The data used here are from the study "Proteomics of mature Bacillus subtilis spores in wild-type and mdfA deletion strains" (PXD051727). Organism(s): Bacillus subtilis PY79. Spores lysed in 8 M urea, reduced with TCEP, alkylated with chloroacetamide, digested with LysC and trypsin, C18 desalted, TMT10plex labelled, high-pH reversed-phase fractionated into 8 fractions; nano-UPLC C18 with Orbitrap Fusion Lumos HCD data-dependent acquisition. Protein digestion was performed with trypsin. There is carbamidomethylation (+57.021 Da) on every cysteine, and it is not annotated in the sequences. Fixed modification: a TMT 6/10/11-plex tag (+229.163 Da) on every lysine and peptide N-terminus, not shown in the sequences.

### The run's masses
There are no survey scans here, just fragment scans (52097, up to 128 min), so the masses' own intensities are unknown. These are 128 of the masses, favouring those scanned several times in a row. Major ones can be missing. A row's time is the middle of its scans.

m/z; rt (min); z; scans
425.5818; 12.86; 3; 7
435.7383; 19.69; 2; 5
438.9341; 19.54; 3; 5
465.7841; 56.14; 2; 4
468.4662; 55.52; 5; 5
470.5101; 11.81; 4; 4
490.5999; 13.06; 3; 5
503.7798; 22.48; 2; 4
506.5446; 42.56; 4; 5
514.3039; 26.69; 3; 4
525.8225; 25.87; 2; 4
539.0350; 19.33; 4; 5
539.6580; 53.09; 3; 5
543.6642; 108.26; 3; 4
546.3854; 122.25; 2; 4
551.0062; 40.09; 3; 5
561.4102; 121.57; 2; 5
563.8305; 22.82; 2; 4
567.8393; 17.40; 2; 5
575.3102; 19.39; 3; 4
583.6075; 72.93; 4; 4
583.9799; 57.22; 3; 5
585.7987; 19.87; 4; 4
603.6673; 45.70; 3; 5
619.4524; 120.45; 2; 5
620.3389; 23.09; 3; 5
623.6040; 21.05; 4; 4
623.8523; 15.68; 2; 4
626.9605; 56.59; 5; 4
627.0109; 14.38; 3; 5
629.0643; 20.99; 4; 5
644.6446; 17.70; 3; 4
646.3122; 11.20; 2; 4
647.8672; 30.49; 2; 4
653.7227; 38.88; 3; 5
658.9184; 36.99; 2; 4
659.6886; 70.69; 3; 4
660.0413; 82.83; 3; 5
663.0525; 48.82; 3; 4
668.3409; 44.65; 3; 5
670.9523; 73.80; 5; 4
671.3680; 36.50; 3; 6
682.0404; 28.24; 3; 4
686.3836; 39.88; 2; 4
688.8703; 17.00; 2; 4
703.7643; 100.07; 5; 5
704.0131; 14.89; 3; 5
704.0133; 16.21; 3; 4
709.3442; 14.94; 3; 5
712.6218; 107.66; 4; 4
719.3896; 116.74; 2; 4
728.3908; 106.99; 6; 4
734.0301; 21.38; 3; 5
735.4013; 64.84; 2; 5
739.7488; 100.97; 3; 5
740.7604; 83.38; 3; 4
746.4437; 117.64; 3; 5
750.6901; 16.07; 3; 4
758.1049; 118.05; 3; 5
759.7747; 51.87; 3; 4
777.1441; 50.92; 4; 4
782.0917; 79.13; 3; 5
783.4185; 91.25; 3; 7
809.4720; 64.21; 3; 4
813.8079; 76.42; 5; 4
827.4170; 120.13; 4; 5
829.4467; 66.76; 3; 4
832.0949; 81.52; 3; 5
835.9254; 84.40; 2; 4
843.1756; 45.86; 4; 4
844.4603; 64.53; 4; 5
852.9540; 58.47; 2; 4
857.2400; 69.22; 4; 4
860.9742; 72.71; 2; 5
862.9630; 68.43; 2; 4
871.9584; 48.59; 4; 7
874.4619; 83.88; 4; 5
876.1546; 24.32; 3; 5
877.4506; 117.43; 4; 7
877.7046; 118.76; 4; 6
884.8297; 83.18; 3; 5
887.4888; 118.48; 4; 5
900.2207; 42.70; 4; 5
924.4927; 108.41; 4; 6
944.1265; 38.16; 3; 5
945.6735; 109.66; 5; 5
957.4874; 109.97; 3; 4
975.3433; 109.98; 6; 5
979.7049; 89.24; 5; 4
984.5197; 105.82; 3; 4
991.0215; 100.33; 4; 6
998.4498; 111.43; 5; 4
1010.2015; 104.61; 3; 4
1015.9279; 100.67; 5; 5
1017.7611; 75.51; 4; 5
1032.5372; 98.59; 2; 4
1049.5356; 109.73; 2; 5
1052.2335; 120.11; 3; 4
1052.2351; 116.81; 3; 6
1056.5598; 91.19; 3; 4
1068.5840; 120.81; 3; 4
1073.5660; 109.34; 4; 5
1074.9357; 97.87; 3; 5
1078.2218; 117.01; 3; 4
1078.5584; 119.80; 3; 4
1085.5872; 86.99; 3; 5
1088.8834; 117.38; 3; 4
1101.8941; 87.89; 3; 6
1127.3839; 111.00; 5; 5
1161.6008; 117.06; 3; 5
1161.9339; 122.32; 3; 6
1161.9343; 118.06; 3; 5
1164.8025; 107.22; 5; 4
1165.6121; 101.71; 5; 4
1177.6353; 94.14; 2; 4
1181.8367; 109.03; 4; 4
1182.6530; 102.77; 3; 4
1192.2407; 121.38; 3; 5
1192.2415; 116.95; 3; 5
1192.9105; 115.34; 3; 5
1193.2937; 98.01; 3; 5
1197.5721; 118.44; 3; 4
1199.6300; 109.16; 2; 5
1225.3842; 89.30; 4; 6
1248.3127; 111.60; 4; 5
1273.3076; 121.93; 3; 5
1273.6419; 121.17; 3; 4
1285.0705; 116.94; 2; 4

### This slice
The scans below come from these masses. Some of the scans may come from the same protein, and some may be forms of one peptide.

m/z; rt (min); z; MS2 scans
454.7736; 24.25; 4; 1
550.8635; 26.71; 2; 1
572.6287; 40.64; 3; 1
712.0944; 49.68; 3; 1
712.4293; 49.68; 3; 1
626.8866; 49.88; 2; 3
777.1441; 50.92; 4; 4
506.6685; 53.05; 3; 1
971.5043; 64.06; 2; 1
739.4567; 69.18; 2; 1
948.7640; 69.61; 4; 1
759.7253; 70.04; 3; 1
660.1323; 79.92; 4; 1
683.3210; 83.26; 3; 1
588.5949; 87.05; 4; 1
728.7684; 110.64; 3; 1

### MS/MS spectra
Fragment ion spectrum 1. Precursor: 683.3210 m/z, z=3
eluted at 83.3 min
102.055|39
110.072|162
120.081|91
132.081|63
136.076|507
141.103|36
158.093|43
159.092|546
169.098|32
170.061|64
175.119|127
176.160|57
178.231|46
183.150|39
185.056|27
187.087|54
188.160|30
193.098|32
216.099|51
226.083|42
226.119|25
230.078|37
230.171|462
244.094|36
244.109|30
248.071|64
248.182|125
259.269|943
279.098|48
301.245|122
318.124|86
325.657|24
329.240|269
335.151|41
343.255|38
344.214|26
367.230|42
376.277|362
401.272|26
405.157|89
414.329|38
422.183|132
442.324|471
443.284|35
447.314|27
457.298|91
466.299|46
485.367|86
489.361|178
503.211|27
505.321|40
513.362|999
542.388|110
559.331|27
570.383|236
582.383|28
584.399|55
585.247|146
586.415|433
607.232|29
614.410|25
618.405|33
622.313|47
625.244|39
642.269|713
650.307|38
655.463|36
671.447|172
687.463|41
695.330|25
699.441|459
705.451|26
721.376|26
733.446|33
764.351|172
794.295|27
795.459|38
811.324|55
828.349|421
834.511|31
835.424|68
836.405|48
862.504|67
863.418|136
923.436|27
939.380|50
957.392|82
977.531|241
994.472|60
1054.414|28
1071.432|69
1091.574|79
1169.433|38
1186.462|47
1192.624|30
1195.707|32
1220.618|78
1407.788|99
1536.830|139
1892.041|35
Fragment ions:
  513.362 b3
  642.269 y5
  159.092 imm. W
  136.076 imm. Y
  442.324 b2
  230.171 cleaved tag
  699.441 b4
  828.349 y6
  329.240 b1
  977.531 b6
  671.447 a4
  585.247 y4
  422.183 y3
  175.119 y1
  301.245 a1
  405.157 y3-NH3
  485.367 a3
  318.124 y2-NH3
  957.392 y7
  1091.574 b7
  1220.618 b8
  1071.432 y8
  862.504 b5
  248.071 internal SC
  811.324 y6-NH3
  216.099 internal NE-CO
  939.380 y7-H2O
  279.098 internal YD
  1186.462 y9
  158.093 y1-NH3
  226.083 internal NE-H2O
  335.151 y2
  625.244 y5-NH3
  102.055 imm. E
  1169.433 y9-NH3
  414.329 a2
  230.078 internal DN
  244.094 internal NE
  834.511 a5
  1192.624 a8
  244.109 internal WG
  1054.414 y8-NH3
Leading candidate: VLAWYDNEWGYSCR
Certainty: 99%

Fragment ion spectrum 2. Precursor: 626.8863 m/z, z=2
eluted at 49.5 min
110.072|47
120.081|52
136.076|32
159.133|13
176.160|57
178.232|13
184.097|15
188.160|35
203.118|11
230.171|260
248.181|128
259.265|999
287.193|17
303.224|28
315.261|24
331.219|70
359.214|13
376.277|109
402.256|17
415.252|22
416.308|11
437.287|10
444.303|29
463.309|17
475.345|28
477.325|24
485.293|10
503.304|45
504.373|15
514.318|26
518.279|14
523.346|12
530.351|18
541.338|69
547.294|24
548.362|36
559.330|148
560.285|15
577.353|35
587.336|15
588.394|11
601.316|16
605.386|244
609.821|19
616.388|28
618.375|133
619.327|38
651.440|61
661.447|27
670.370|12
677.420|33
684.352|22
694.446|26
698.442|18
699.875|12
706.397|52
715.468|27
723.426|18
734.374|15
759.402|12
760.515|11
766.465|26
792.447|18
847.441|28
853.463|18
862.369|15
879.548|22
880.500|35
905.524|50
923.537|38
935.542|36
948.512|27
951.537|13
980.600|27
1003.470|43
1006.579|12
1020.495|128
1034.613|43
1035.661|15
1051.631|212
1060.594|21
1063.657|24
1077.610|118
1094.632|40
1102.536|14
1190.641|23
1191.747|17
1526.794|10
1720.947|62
Fragment ions:
  230.171 cleaved tag
  559.330 b3
  618.375 p-NH3^2
  331.219 b1
  905.524 y7-NH3
  110.072 imm. H
  677.420 y5-NH3
  444.303 y3
  303.224 a1
  694.446 y5
Leading candidate: TDLLHLRR
Certainty: 85%

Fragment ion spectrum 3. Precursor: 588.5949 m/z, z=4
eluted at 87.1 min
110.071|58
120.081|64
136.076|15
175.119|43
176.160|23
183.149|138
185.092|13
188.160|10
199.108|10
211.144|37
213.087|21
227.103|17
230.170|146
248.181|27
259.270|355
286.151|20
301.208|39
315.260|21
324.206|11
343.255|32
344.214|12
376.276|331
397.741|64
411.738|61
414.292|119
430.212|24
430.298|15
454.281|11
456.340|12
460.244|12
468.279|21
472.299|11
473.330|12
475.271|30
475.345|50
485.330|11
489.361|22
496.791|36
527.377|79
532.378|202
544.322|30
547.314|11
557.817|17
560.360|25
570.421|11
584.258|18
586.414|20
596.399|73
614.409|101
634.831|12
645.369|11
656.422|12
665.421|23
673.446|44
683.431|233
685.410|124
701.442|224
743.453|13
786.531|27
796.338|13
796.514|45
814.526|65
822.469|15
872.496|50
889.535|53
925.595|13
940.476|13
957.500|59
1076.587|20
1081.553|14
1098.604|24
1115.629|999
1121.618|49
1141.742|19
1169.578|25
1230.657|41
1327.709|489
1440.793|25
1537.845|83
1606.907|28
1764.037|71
Fragment ions:
  1115.629 y7
  1327.709 y9
  683.431 b5-H2O
  701.442 b5
  532.378 y2
  230.170 cleaved tag
  183.149 internal IP-CO
  414.292 b2
  614.409 b4
  1537.845 y11
  527.377 b3
  596.399 b4-H2O
  814.526 b6
  889.535 y5
  796.514 b6-H2O
  673.446 a5
  175.119 y1
  1230.657 y8
  301.208 b1
  211.144 internal IP
  786.531 a6
  1440.793 y10
  1098.604 y7-NH3
  213.087 internal PD
  586.414 a4
  584.258 internal PELED
  227.103 internal PE
  185.092 internal PD-CO
  324.206 y3^2
  199.108 internal PE-CO
Leading candidate: ALLSSIPIPDPELEDKR
Certainty: 99%

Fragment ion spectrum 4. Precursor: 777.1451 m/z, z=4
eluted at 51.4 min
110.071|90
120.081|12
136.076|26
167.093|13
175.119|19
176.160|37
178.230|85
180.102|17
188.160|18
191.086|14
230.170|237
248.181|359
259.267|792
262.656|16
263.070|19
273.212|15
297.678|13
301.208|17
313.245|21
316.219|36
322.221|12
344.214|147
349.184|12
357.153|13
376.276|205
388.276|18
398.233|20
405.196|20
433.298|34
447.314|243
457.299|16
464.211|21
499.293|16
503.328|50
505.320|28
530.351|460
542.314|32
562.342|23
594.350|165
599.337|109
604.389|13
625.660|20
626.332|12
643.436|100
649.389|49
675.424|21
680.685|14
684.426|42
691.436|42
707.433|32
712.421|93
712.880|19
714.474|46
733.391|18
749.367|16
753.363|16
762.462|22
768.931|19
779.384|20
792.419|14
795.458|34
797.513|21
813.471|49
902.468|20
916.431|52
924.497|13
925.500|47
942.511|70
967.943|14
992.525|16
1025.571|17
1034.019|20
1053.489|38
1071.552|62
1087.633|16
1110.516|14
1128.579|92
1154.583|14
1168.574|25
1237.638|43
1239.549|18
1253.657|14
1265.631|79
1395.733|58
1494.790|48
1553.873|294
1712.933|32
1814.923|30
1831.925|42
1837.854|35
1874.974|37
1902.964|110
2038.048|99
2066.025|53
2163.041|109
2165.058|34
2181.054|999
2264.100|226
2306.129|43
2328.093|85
Fragment ions: -
Leading candidate: none found

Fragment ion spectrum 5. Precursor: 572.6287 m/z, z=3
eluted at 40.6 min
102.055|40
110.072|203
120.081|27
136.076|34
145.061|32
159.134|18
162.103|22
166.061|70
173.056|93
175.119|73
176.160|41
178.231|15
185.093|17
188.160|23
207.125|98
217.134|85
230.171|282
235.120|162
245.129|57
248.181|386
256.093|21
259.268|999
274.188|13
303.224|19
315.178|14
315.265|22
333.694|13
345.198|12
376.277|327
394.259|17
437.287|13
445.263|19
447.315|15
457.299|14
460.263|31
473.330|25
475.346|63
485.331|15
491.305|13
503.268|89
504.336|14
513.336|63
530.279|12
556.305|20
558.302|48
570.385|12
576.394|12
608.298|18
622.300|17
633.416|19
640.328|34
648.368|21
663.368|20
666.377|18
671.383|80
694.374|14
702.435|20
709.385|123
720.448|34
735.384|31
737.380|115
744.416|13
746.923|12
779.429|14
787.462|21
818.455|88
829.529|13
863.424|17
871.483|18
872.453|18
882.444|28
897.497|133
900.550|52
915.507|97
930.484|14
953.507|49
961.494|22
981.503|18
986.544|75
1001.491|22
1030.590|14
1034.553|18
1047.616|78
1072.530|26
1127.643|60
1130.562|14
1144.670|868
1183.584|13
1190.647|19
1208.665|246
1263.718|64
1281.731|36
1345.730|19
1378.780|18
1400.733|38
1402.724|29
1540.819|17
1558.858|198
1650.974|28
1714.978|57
Fragment ions: -
Leading candidate: unknown

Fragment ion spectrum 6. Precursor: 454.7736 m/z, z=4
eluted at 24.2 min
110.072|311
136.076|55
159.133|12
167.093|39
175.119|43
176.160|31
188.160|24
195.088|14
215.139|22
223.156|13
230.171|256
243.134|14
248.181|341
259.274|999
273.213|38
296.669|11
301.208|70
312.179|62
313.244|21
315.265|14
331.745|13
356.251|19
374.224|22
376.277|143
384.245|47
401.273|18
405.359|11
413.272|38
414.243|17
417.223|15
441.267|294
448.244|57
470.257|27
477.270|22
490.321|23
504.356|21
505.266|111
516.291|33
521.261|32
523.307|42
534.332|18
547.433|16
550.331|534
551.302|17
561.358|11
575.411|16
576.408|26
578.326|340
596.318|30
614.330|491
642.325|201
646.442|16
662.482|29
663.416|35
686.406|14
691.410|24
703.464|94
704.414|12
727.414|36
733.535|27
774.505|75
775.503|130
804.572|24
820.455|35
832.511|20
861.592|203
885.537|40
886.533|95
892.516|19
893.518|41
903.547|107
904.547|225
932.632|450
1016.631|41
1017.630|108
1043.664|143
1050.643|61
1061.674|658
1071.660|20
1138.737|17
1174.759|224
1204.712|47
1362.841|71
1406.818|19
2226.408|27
Fragment ions:
  1061.674 y6
  614.330 a4
  932.632 y5
  578.326 b4-CH4SO
  110.072 imm. H
  441.267 b3-CH4SO
  230.171 cleaved tag
  1174.759 y7
  861.592 y4
  642.325 b4
  376.277 y1
  1043.664 y6-H2O
  505.266 b3
  301.208 b1
  448.244 b2
  384.245 b2-CH4SO
  273.213 a1
  820.455 b6-CH4SO
  733.535 y2
  804.572 y3
  691.410 b5-CH4SO
  477.270 a3
Leading candidate: AM[Oxidation]GHIEAGAKK
Certainty: 99%

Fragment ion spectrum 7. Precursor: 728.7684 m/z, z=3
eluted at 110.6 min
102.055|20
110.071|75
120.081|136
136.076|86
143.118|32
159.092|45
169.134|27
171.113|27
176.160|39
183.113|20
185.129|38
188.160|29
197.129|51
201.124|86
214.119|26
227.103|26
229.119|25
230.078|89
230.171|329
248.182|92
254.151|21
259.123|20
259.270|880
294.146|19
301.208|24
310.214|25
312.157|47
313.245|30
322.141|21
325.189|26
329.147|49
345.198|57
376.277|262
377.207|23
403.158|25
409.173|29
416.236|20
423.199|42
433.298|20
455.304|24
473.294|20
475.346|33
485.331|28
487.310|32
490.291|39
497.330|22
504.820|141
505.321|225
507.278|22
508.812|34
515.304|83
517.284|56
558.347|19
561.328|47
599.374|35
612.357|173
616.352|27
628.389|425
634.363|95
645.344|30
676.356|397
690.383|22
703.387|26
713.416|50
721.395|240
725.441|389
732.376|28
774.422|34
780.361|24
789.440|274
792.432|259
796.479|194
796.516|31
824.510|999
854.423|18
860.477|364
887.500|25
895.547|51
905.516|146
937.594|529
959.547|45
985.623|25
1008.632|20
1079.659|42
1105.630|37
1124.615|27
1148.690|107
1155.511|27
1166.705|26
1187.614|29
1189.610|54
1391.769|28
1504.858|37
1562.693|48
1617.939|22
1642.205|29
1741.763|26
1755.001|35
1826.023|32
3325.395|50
Fragment ions:
  824.510 b6
  937.594 b7
  628.389 b4
  725.441 b5
  230.171 cleaved tag
  376.277 y1
  792.432 y5
  721.395 y4
  505.321 y2
  905.516 y6
  1148.690 b10-H2O
  634.363 y3
  201.124 internal SL
  515.304 b3
  345.198 b1
  197.129 internal PV
  185.129 internal IA
  1105.630 y8
  774.422 y5-H2O
  143.118 internal AV-CO
  487.310 a3
  796.516 a6
  616.352 y3-H2O
  169.134 internal PV-CO
  171.113 internal AV
  1166.705 b10
  703.387 y4-H2O
  310.214 internal VLP
  887.500 y6-H2O
  183.113 internal SL-H2O
  102.055 imm. E
  1008.632 b8
  416.236 b2
Leading candidate: N[Deamidated]AVLPVIAASLLASEEK
Certainty: 99%

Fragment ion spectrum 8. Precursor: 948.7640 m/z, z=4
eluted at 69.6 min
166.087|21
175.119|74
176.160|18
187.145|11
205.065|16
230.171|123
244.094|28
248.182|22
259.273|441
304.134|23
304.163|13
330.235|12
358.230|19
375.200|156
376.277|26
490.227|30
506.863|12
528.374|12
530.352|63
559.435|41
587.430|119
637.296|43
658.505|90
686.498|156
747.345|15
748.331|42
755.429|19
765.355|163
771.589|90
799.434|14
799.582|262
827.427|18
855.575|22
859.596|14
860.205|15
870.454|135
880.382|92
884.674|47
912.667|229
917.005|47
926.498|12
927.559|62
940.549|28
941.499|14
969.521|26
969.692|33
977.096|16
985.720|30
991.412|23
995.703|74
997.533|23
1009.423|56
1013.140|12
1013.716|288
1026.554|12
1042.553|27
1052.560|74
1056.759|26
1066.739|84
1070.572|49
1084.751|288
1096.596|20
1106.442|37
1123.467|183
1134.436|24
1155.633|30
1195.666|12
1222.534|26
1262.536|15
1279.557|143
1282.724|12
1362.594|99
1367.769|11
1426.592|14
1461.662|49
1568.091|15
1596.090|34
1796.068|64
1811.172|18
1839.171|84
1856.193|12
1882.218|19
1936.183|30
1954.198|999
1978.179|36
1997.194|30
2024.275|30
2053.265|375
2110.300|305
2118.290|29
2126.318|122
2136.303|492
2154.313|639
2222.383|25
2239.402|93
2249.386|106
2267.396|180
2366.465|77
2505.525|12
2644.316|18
Fragment ions:
  1954.198 b12
  2154.313 b14
  2136.303 b14-H2O
  2053.265 b13
  1084.751 b6
  1013.716 b5
  799.582 b3
  912.667 b4
  1123.467 y9
  2267.396 b15
  765.355 y6
  686.498 b2
  375.200 y3
  1279.557 y11
  870.454 internal PGKNED
  230.171 cleaved tag
  2126.318 a14
  587.430 b1
  2249.386 b15-H2O
  1362.594 y12-CH4SO
  2239.402 a15
  880.382 y7
  771.589 a3
  658.505 a2
  1839.171 b11
  1066.739 b6-H2O
  2366.465 b16
  995.703 b5-H2O
  175.119 y1
  1009.423 y8
  1461.662 y13-CH4SO
  884.674 a4
  637.296 y5
  748.331 y6-NH3
  559.435 a1
  1106.442 y9-NH3
  1596.090 b9
  490.227 y4
  985.720 a5
  1936.183 b12-H2O
  244.094 internal NE
  1056.759 a6
  1222.534 y10
  304.134 internal VM[Oxidation]G
  991.412 y8-H2O
  855.575 b10^2
  755.429 internal PGKNE
  2644.316 y22-CH4SO
  1811.172 a11
  205.065 internal M[Oxidation]G
  747.345 y6-H2O
  1568.091 a9
  1262.536 y11-NH3
  1426.592 y12
  304.163 y2
Leading candidate: KVILTAPGKNEDVTIVM[Oxidation]GVNEDQFDAER
Certainty: 99%

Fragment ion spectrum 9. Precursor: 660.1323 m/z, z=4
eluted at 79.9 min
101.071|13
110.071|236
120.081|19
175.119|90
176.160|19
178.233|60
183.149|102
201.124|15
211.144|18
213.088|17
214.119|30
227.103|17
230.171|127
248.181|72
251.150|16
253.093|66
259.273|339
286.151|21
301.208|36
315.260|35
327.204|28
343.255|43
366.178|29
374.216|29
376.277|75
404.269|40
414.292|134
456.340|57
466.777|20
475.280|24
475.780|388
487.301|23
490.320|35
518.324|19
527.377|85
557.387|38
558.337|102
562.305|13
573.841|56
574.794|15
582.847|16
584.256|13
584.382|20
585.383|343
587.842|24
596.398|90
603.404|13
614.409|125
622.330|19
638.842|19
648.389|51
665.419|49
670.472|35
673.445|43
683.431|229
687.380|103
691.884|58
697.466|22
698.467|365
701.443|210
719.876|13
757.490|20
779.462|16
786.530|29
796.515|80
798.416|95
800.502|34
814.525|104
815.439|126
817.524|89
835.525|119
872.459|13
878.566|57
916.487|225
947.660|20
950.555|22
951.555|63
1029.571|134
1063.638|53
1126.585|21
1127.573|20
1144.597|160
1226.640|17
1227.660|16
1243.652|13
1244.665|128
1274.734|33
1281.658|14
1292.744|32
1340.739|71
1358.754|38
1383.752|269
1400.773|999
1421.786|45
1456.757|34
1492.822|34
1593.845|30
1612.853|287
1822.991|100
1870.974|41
Fragment ions:
  1400.773 y9
  1612.853 y11
  1383.752 y9-NH3
  683.431 b5-H2O
  701.443 b5
  414.292 b2
  230.171 cleaved tag
  614.409 b4
  814.525 b6
  1822.991 y13
  798.416 y11-NH3^2
  596.398 b4-H2O
  175.119 y1
  817.524 y4
  527.377 b3
  796.515 b6-H2O
  691.884 y9-H2O^2
  673.445 a5
  301.208 b1
  800.502 y4-NH3
  786.530 a6
  587.842 y7^2
  286.151 y2-H2O
  466.777 y5^2
  584.256 internal PELED
Leading candidate: ALLSSIPIPDPELEDKRER as its M+1 isotope
Certainty: 99%

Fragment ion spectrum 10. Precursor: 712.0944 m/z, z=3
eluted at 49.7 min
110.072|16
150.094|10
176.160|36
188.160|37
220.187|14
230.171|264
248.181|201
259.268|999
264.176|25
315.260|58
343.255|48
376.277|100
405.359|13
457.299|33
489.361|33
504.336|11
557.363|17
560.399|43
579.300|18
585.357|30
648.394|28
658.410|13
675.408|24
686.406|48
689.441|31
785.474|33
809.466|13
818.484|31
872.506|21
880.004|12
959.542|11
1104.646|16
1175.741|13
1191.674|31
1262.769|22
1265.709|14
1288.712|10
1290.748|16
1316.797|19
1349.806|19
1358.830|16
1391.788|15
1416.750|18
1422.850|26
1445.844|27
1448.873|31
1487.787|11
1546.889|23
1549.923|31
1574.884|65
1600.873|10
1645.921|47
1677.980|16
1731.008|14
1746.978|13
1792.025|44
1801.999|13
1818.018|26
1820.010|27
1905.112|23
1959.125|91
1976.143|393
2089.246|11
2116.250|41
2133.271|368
Fragment ions:
  230.171 cleaved tag
  376.277 y1
  1574.884 b10
  315.260 a1
  686.406 b4
  343.255 b1
  1645.921 b11
  1792.025 y12
  560.399 y3
  785.474 b5
  457.299 b2
  489.361 y2
  818.484 y5
  1448.873 y9
  1549.923 y10
  689.441 y4
  585.357 b3
  1445.844 b9
  675.408 y8^2
  1546.889 a10
  1262.769 y7
  872.506 b6
  1349.806 y8
  1316.797 b8
  557.363 a3
  1677.980 y11
  1175.741 y6
  658.410 a4
  880.004 b12^2
  959.542 b7
Leading candidate: LNQTVSSKEEAIK
Certainty: 99%

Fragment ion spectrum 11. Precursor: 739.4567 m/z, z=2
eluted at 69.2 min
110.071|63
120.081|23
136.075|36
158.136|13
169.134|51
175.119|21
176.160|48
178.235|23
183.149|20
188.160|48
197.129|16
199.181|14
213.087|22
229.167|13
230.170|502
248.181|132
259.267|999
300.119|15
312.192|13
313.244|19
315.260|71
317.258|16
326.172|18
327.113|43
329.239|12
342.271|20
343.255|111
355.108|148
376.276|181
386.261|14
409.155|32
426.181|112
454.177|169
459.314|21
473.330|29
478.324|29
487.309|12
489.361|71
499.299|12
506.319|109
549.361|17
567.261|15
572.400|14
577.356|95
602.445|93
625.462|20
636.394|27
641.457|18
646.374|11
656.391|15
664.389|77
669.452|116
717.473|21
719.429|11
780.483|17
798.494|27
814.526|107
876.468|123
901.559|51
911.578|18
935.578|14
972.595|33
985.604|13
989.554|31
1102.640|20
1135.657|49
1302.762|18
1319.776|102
Fragment ions:
  230.170 cleaved tag
  376.276 y1
  876.468 b6
  343.255 b1
  506.319 b2
  814.526 y5
  577.356 b3
  602.445 y3
  664.389 b4
  315.260 a1
  489.361 y2
  901.559 y6
  1135.657 y8
  136.075 imm. Y
  972.595 y7
  989.554 b7
  478.324 a2
  636.394 a4
  717.473 y4
  1102.640 b8
  326.172 internal PDI
  549.361 a3
  300.119 internal SPD
  646.374 b4-H2O
Leading candidate: LYASPDILK
Certainty: 99%

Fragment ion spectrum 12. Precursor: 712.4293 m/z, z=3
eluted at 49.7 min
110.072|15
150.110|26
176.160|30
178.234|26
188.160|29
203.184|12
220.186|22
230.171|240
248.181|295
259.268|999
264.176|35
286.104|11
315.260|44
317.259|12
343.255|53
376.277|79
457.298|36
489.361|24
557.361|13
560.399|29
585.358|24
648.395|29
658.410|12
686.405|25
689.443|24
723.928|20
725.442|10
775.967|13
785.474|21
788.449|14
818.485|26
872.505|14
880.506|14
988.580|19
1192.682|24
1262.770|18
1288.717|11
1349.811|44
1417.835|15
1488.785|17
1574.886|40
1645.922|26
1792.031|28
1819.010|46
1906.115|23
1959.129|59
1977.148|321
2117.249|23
Fragment ions:
  230.171 cleaved tag
  376.277 y1
  343.255 b1
  1349.811 y8
  315.260 a1
  1574.886 b10
  457.298 b2
  560.399 y3
  1792.031 y12
  1645.922 b11
  818.485 y5
  686.405 b4
  489.361 y2
  585.358 b3
  689.443 y4
  785.474 b5
  1262.770 y7
  872.505 b6
  557.361 a3
  658.410 a4
Leading candidate: LNQTVSSKEEAIK as its M+1 isotope
Certainty: 99%

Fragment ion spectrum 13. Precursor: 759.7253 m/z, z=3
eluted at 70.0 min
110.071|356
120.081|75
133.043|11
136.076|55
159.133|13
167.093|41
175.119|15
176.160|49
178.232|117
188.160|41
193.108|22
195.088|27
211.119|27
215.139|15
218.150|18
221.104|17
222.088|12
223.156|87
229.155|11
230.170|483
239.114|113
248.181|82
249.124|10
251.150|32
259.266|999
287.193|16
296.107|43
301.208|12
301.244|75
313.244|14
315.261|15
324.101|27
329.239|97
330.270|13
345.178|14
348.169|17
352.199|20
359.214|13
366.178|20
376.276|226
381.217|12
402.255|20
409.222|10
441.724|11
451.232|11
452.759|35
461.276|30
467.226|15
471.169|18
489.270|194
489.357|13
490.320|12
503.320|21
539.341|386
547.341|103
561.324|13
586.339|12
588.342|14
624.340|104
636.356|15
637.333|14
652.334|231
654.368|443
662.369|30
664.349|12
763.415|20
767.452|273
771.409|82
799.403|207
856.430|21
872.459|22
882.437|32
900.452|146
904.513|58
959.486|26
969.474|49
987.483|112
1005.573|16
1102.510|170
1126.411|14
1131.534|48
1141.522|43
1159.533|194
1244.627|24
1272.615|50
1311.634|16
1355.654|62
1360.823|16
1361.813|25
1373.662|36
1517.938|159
Fragment ions:
  230.170 cleaved tag
  654.368 y3
  539.341 y2
  110.071 imm. H
  767.452 y4
  652.334 b3
  376.276 y1
  799.403 b4
  489.270 b2
  1159.533 b8
  1102.510 b7
  900.452 b5
  239.114 internal TH
  987.483 b6
  624.340 a3
  329.239 b1
  223.156 internal HI-CO
  771.409 a4
  120.081 imm. F
  301.244 a1
  1355.654 b10-H2O
  904.513 y5
  136.076 imm. Y
  1272.615 b9
  969.474 b6-H2O
  1131.534 a8
  1141.522 b8-H2O
  296.107 internal CY-CO
  1373.662 b10
  452.759 y5^2
  251.150 internal HI
  882.437 b5-H2O
  461.276 a2
  324.101 internal CY
  211.119 internal TH-CO
  959.486 a6
  1244.627 a9
  872.459 a5
  366.178 internal HID
  352.199 internal ITH
  471.169 internal CYF
  221.104 internal TH-H2O
  467.226 internal THID
  636.356 y3-H2O
  215.139 internal IT
  588.342 y8^2
  133.043 imm. C(cam)
  409.222 internal GITH
  249.124 internal FT
Leading candidate: VCYFTSN[Deamidated]GITHIDYK
Certainty: 99%

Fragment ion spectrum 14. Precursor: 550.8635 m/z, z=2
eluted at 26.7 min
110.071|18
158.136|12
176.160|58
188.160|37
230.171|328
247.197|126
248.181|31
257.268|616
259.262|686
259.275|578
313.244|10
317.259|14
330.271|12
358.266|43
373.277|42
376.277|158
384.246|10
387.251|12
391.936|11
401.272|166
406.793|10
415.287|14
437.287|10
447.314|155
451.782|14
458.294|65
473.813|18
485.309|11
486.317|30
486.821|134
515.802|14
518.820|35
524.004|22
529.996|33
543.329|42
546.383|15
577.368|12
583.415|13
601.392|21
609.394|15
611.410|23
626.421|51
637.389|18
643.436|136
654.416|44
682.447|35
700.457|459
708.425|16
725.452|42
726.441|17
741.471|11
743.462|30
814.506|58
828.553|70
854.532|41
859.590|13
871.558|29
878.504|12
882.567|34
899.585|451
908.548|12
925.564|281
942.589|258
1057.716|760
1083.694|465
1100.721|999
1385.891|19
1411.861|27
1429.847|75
Fragment ions: -
Leading candidate: unidentified

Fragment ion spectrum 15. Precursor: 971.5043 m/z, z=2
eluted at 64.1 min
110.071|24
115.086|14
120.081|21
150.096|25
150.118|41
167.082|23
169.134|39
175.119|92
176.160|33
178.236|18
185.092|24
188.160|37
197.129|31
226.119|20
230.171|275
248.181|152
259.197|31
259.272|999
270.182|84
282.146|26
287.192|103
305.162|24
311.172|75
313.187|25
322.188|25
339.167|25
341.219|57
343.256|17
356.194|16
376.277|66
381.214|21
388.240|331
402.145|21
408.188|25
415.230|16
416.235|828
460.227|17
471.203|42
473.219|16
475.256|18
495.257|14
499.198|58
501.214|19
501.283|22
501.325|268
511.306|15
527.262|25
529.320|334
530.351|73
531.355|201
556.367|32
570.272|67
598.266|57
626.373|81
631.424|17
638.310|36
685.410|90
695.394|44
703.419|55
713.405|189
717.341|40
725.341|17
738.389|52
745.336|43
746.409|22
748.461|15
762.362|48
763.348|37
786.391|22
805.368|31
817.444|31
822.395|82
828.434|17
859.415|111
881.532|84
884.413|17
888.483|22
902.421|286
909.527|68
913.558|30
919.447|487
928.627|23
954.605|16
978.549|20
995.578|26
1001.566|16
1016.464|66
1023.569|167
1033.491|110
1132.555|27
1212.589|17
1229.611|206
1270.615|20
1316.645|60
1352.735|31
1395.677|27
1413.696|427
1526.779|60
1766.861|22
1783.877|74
Fragment ions:
  416.235 b2
  919.447 y8
  1413.696 y13
  529.320 b3
  388.240 a2
  902.421 y8-NH3
  230.171 cleaved tag
  501.325 a3
  1229.611 y11
  713.405 b5
  1023.569 b8
  1033.491 y9
  287.192 b1
  175.119 y1
  685.410 a5
  881.532 a7
  822.395 y7
  626.373 b4
  311.172 internal PVN
  909.527 b7
  1016.464 y9-NH3
  1316.645 y12
  1526.779 y14
  499.198 internal PPSGC
  598.266 internal PPSGCV
  695.394 b5-H2O
  169.134 internal PV-CO
  638.310 y5
  259.197 a1
  197.129 internal PV
  805.368 y7-NH3
  1395.677 y13-H2O
  1132.555 y10
  995.578 a8
  282.146 internal PSP
  339.167 internal PPSG
  322.188 y2
  185.092 internal PS
  305.162 y2-NH3
  167.082 internal PS-H2O
  120.081 imm. F
  381.214 internal PSPV
  402.145 internal PSGC
  501.214 internal PSGCV
  1212.589 y11-NH3
  725.341 y6
  460.227 y8^2
  511.306 b3-H2O
  495.257 internal PSPVN
Leading candidate: GELPSPVNPPSGCVFR
Certainty: 99%

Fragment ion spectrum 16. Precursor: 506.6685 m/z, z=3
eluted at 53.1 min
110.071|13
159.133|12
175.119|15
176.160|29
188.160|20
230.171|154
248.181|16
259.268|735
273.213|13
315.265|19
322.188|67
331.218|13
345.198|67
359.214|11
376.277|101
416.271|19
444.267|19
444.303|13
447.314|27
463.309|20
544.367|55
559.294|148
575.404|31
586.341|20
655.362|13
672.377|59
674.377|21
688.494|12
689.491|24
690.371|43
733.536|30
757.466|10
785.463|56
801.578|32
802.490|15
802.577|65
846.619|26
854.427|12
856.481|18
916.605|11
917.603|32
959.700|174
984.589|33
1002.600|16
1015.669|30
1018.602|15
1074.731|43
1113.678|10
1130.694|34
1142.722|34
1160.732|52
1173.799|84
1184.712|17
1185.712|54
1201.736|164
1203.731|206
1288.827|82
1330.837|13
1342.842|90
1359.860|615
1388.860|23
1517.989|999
Fragment ions:
  1517.989 p
  959.700 y4
  230.171 cleaved tag
  559.294 b3
  376.277 y1
  1173.799 y6
  345.198 b1
  672.377 b4
  785.463 b5
  1074.731 y5
  1142.722 b6
  733.536 y2
  846.619 y3
  416.271 a2
  444.267 b2
  757.466 a5
Leading candidate: DVDLLKK
Certainty: 99%

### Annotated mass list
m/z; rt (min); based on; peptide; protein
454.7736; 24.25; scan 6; AM[Oxidation]GHIEAGAKK; gapB
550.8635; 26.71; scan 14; no label; -
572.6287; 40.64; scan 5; no label; -
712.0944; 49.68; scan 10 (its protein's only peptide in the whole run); LNQTVSSKEEAIK; mtlF (rests on one peptide)
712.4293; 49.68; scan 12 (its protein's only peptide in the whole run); LNQTVSSKEEAIK as its M+1 isotope; mtlF (rests on one peptide)
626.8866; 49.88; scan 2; TDLLHLRR; yfjQ
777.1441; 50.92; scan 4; no label; -
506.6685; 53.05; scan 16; DVDLLKK; rpsR
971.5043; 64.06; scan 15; GELPSPVNPPSGCVFR; ykfD
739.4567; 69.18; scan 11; LYASPDILK; yfjQ
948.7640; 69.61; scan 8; KVILTAPGKNEDVTIVM[Oxidation]GVNEDQFDAER; gapB
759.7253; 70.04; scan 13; VCYFTSN[Deamidated]GITHIDYK; rpsR
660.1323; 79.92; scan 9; ALLSSIPIPDPELEDKRER as its M+1 isotope; ykfD
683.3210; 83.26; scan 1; VLAWYDNEWGYSCR; gapB
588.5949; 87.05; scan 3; ALLSSIPIPDPELEDKR; ykfD
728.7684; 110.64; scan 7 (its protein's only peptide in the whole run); N[Deamidated]AVLPVIAASLLASEEK; murAA (rests on one peptide)

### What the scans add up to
- Scans 1, 6 and 8: 3 peptides of Glyceraldehyde-3-phosphate dehydrogenase 2 (gapB, O34425). These scans cover residues 106-143 and 309-322 of its 340 residues.
- Scans 2 and 11: 2 peptides of Putative metal ion transporter YfjQ (yfjQ, O31543). These scans cover residues 119-127 and 180-187 of its 319 residues.
- Scans 3, 9 and 15: 3 peptides of Putative oligopeptide transport ATP-binding protein YkfD (ykfD, C0SP98). These scans cover residues 250-268 and 273-288 of its 329 residues.
- Scans 13 and 16: 2 peptides of Small ribosomal subunit protein bS18 (rpsR, P21475). These scans cover residues 15-36 of its 79 residues.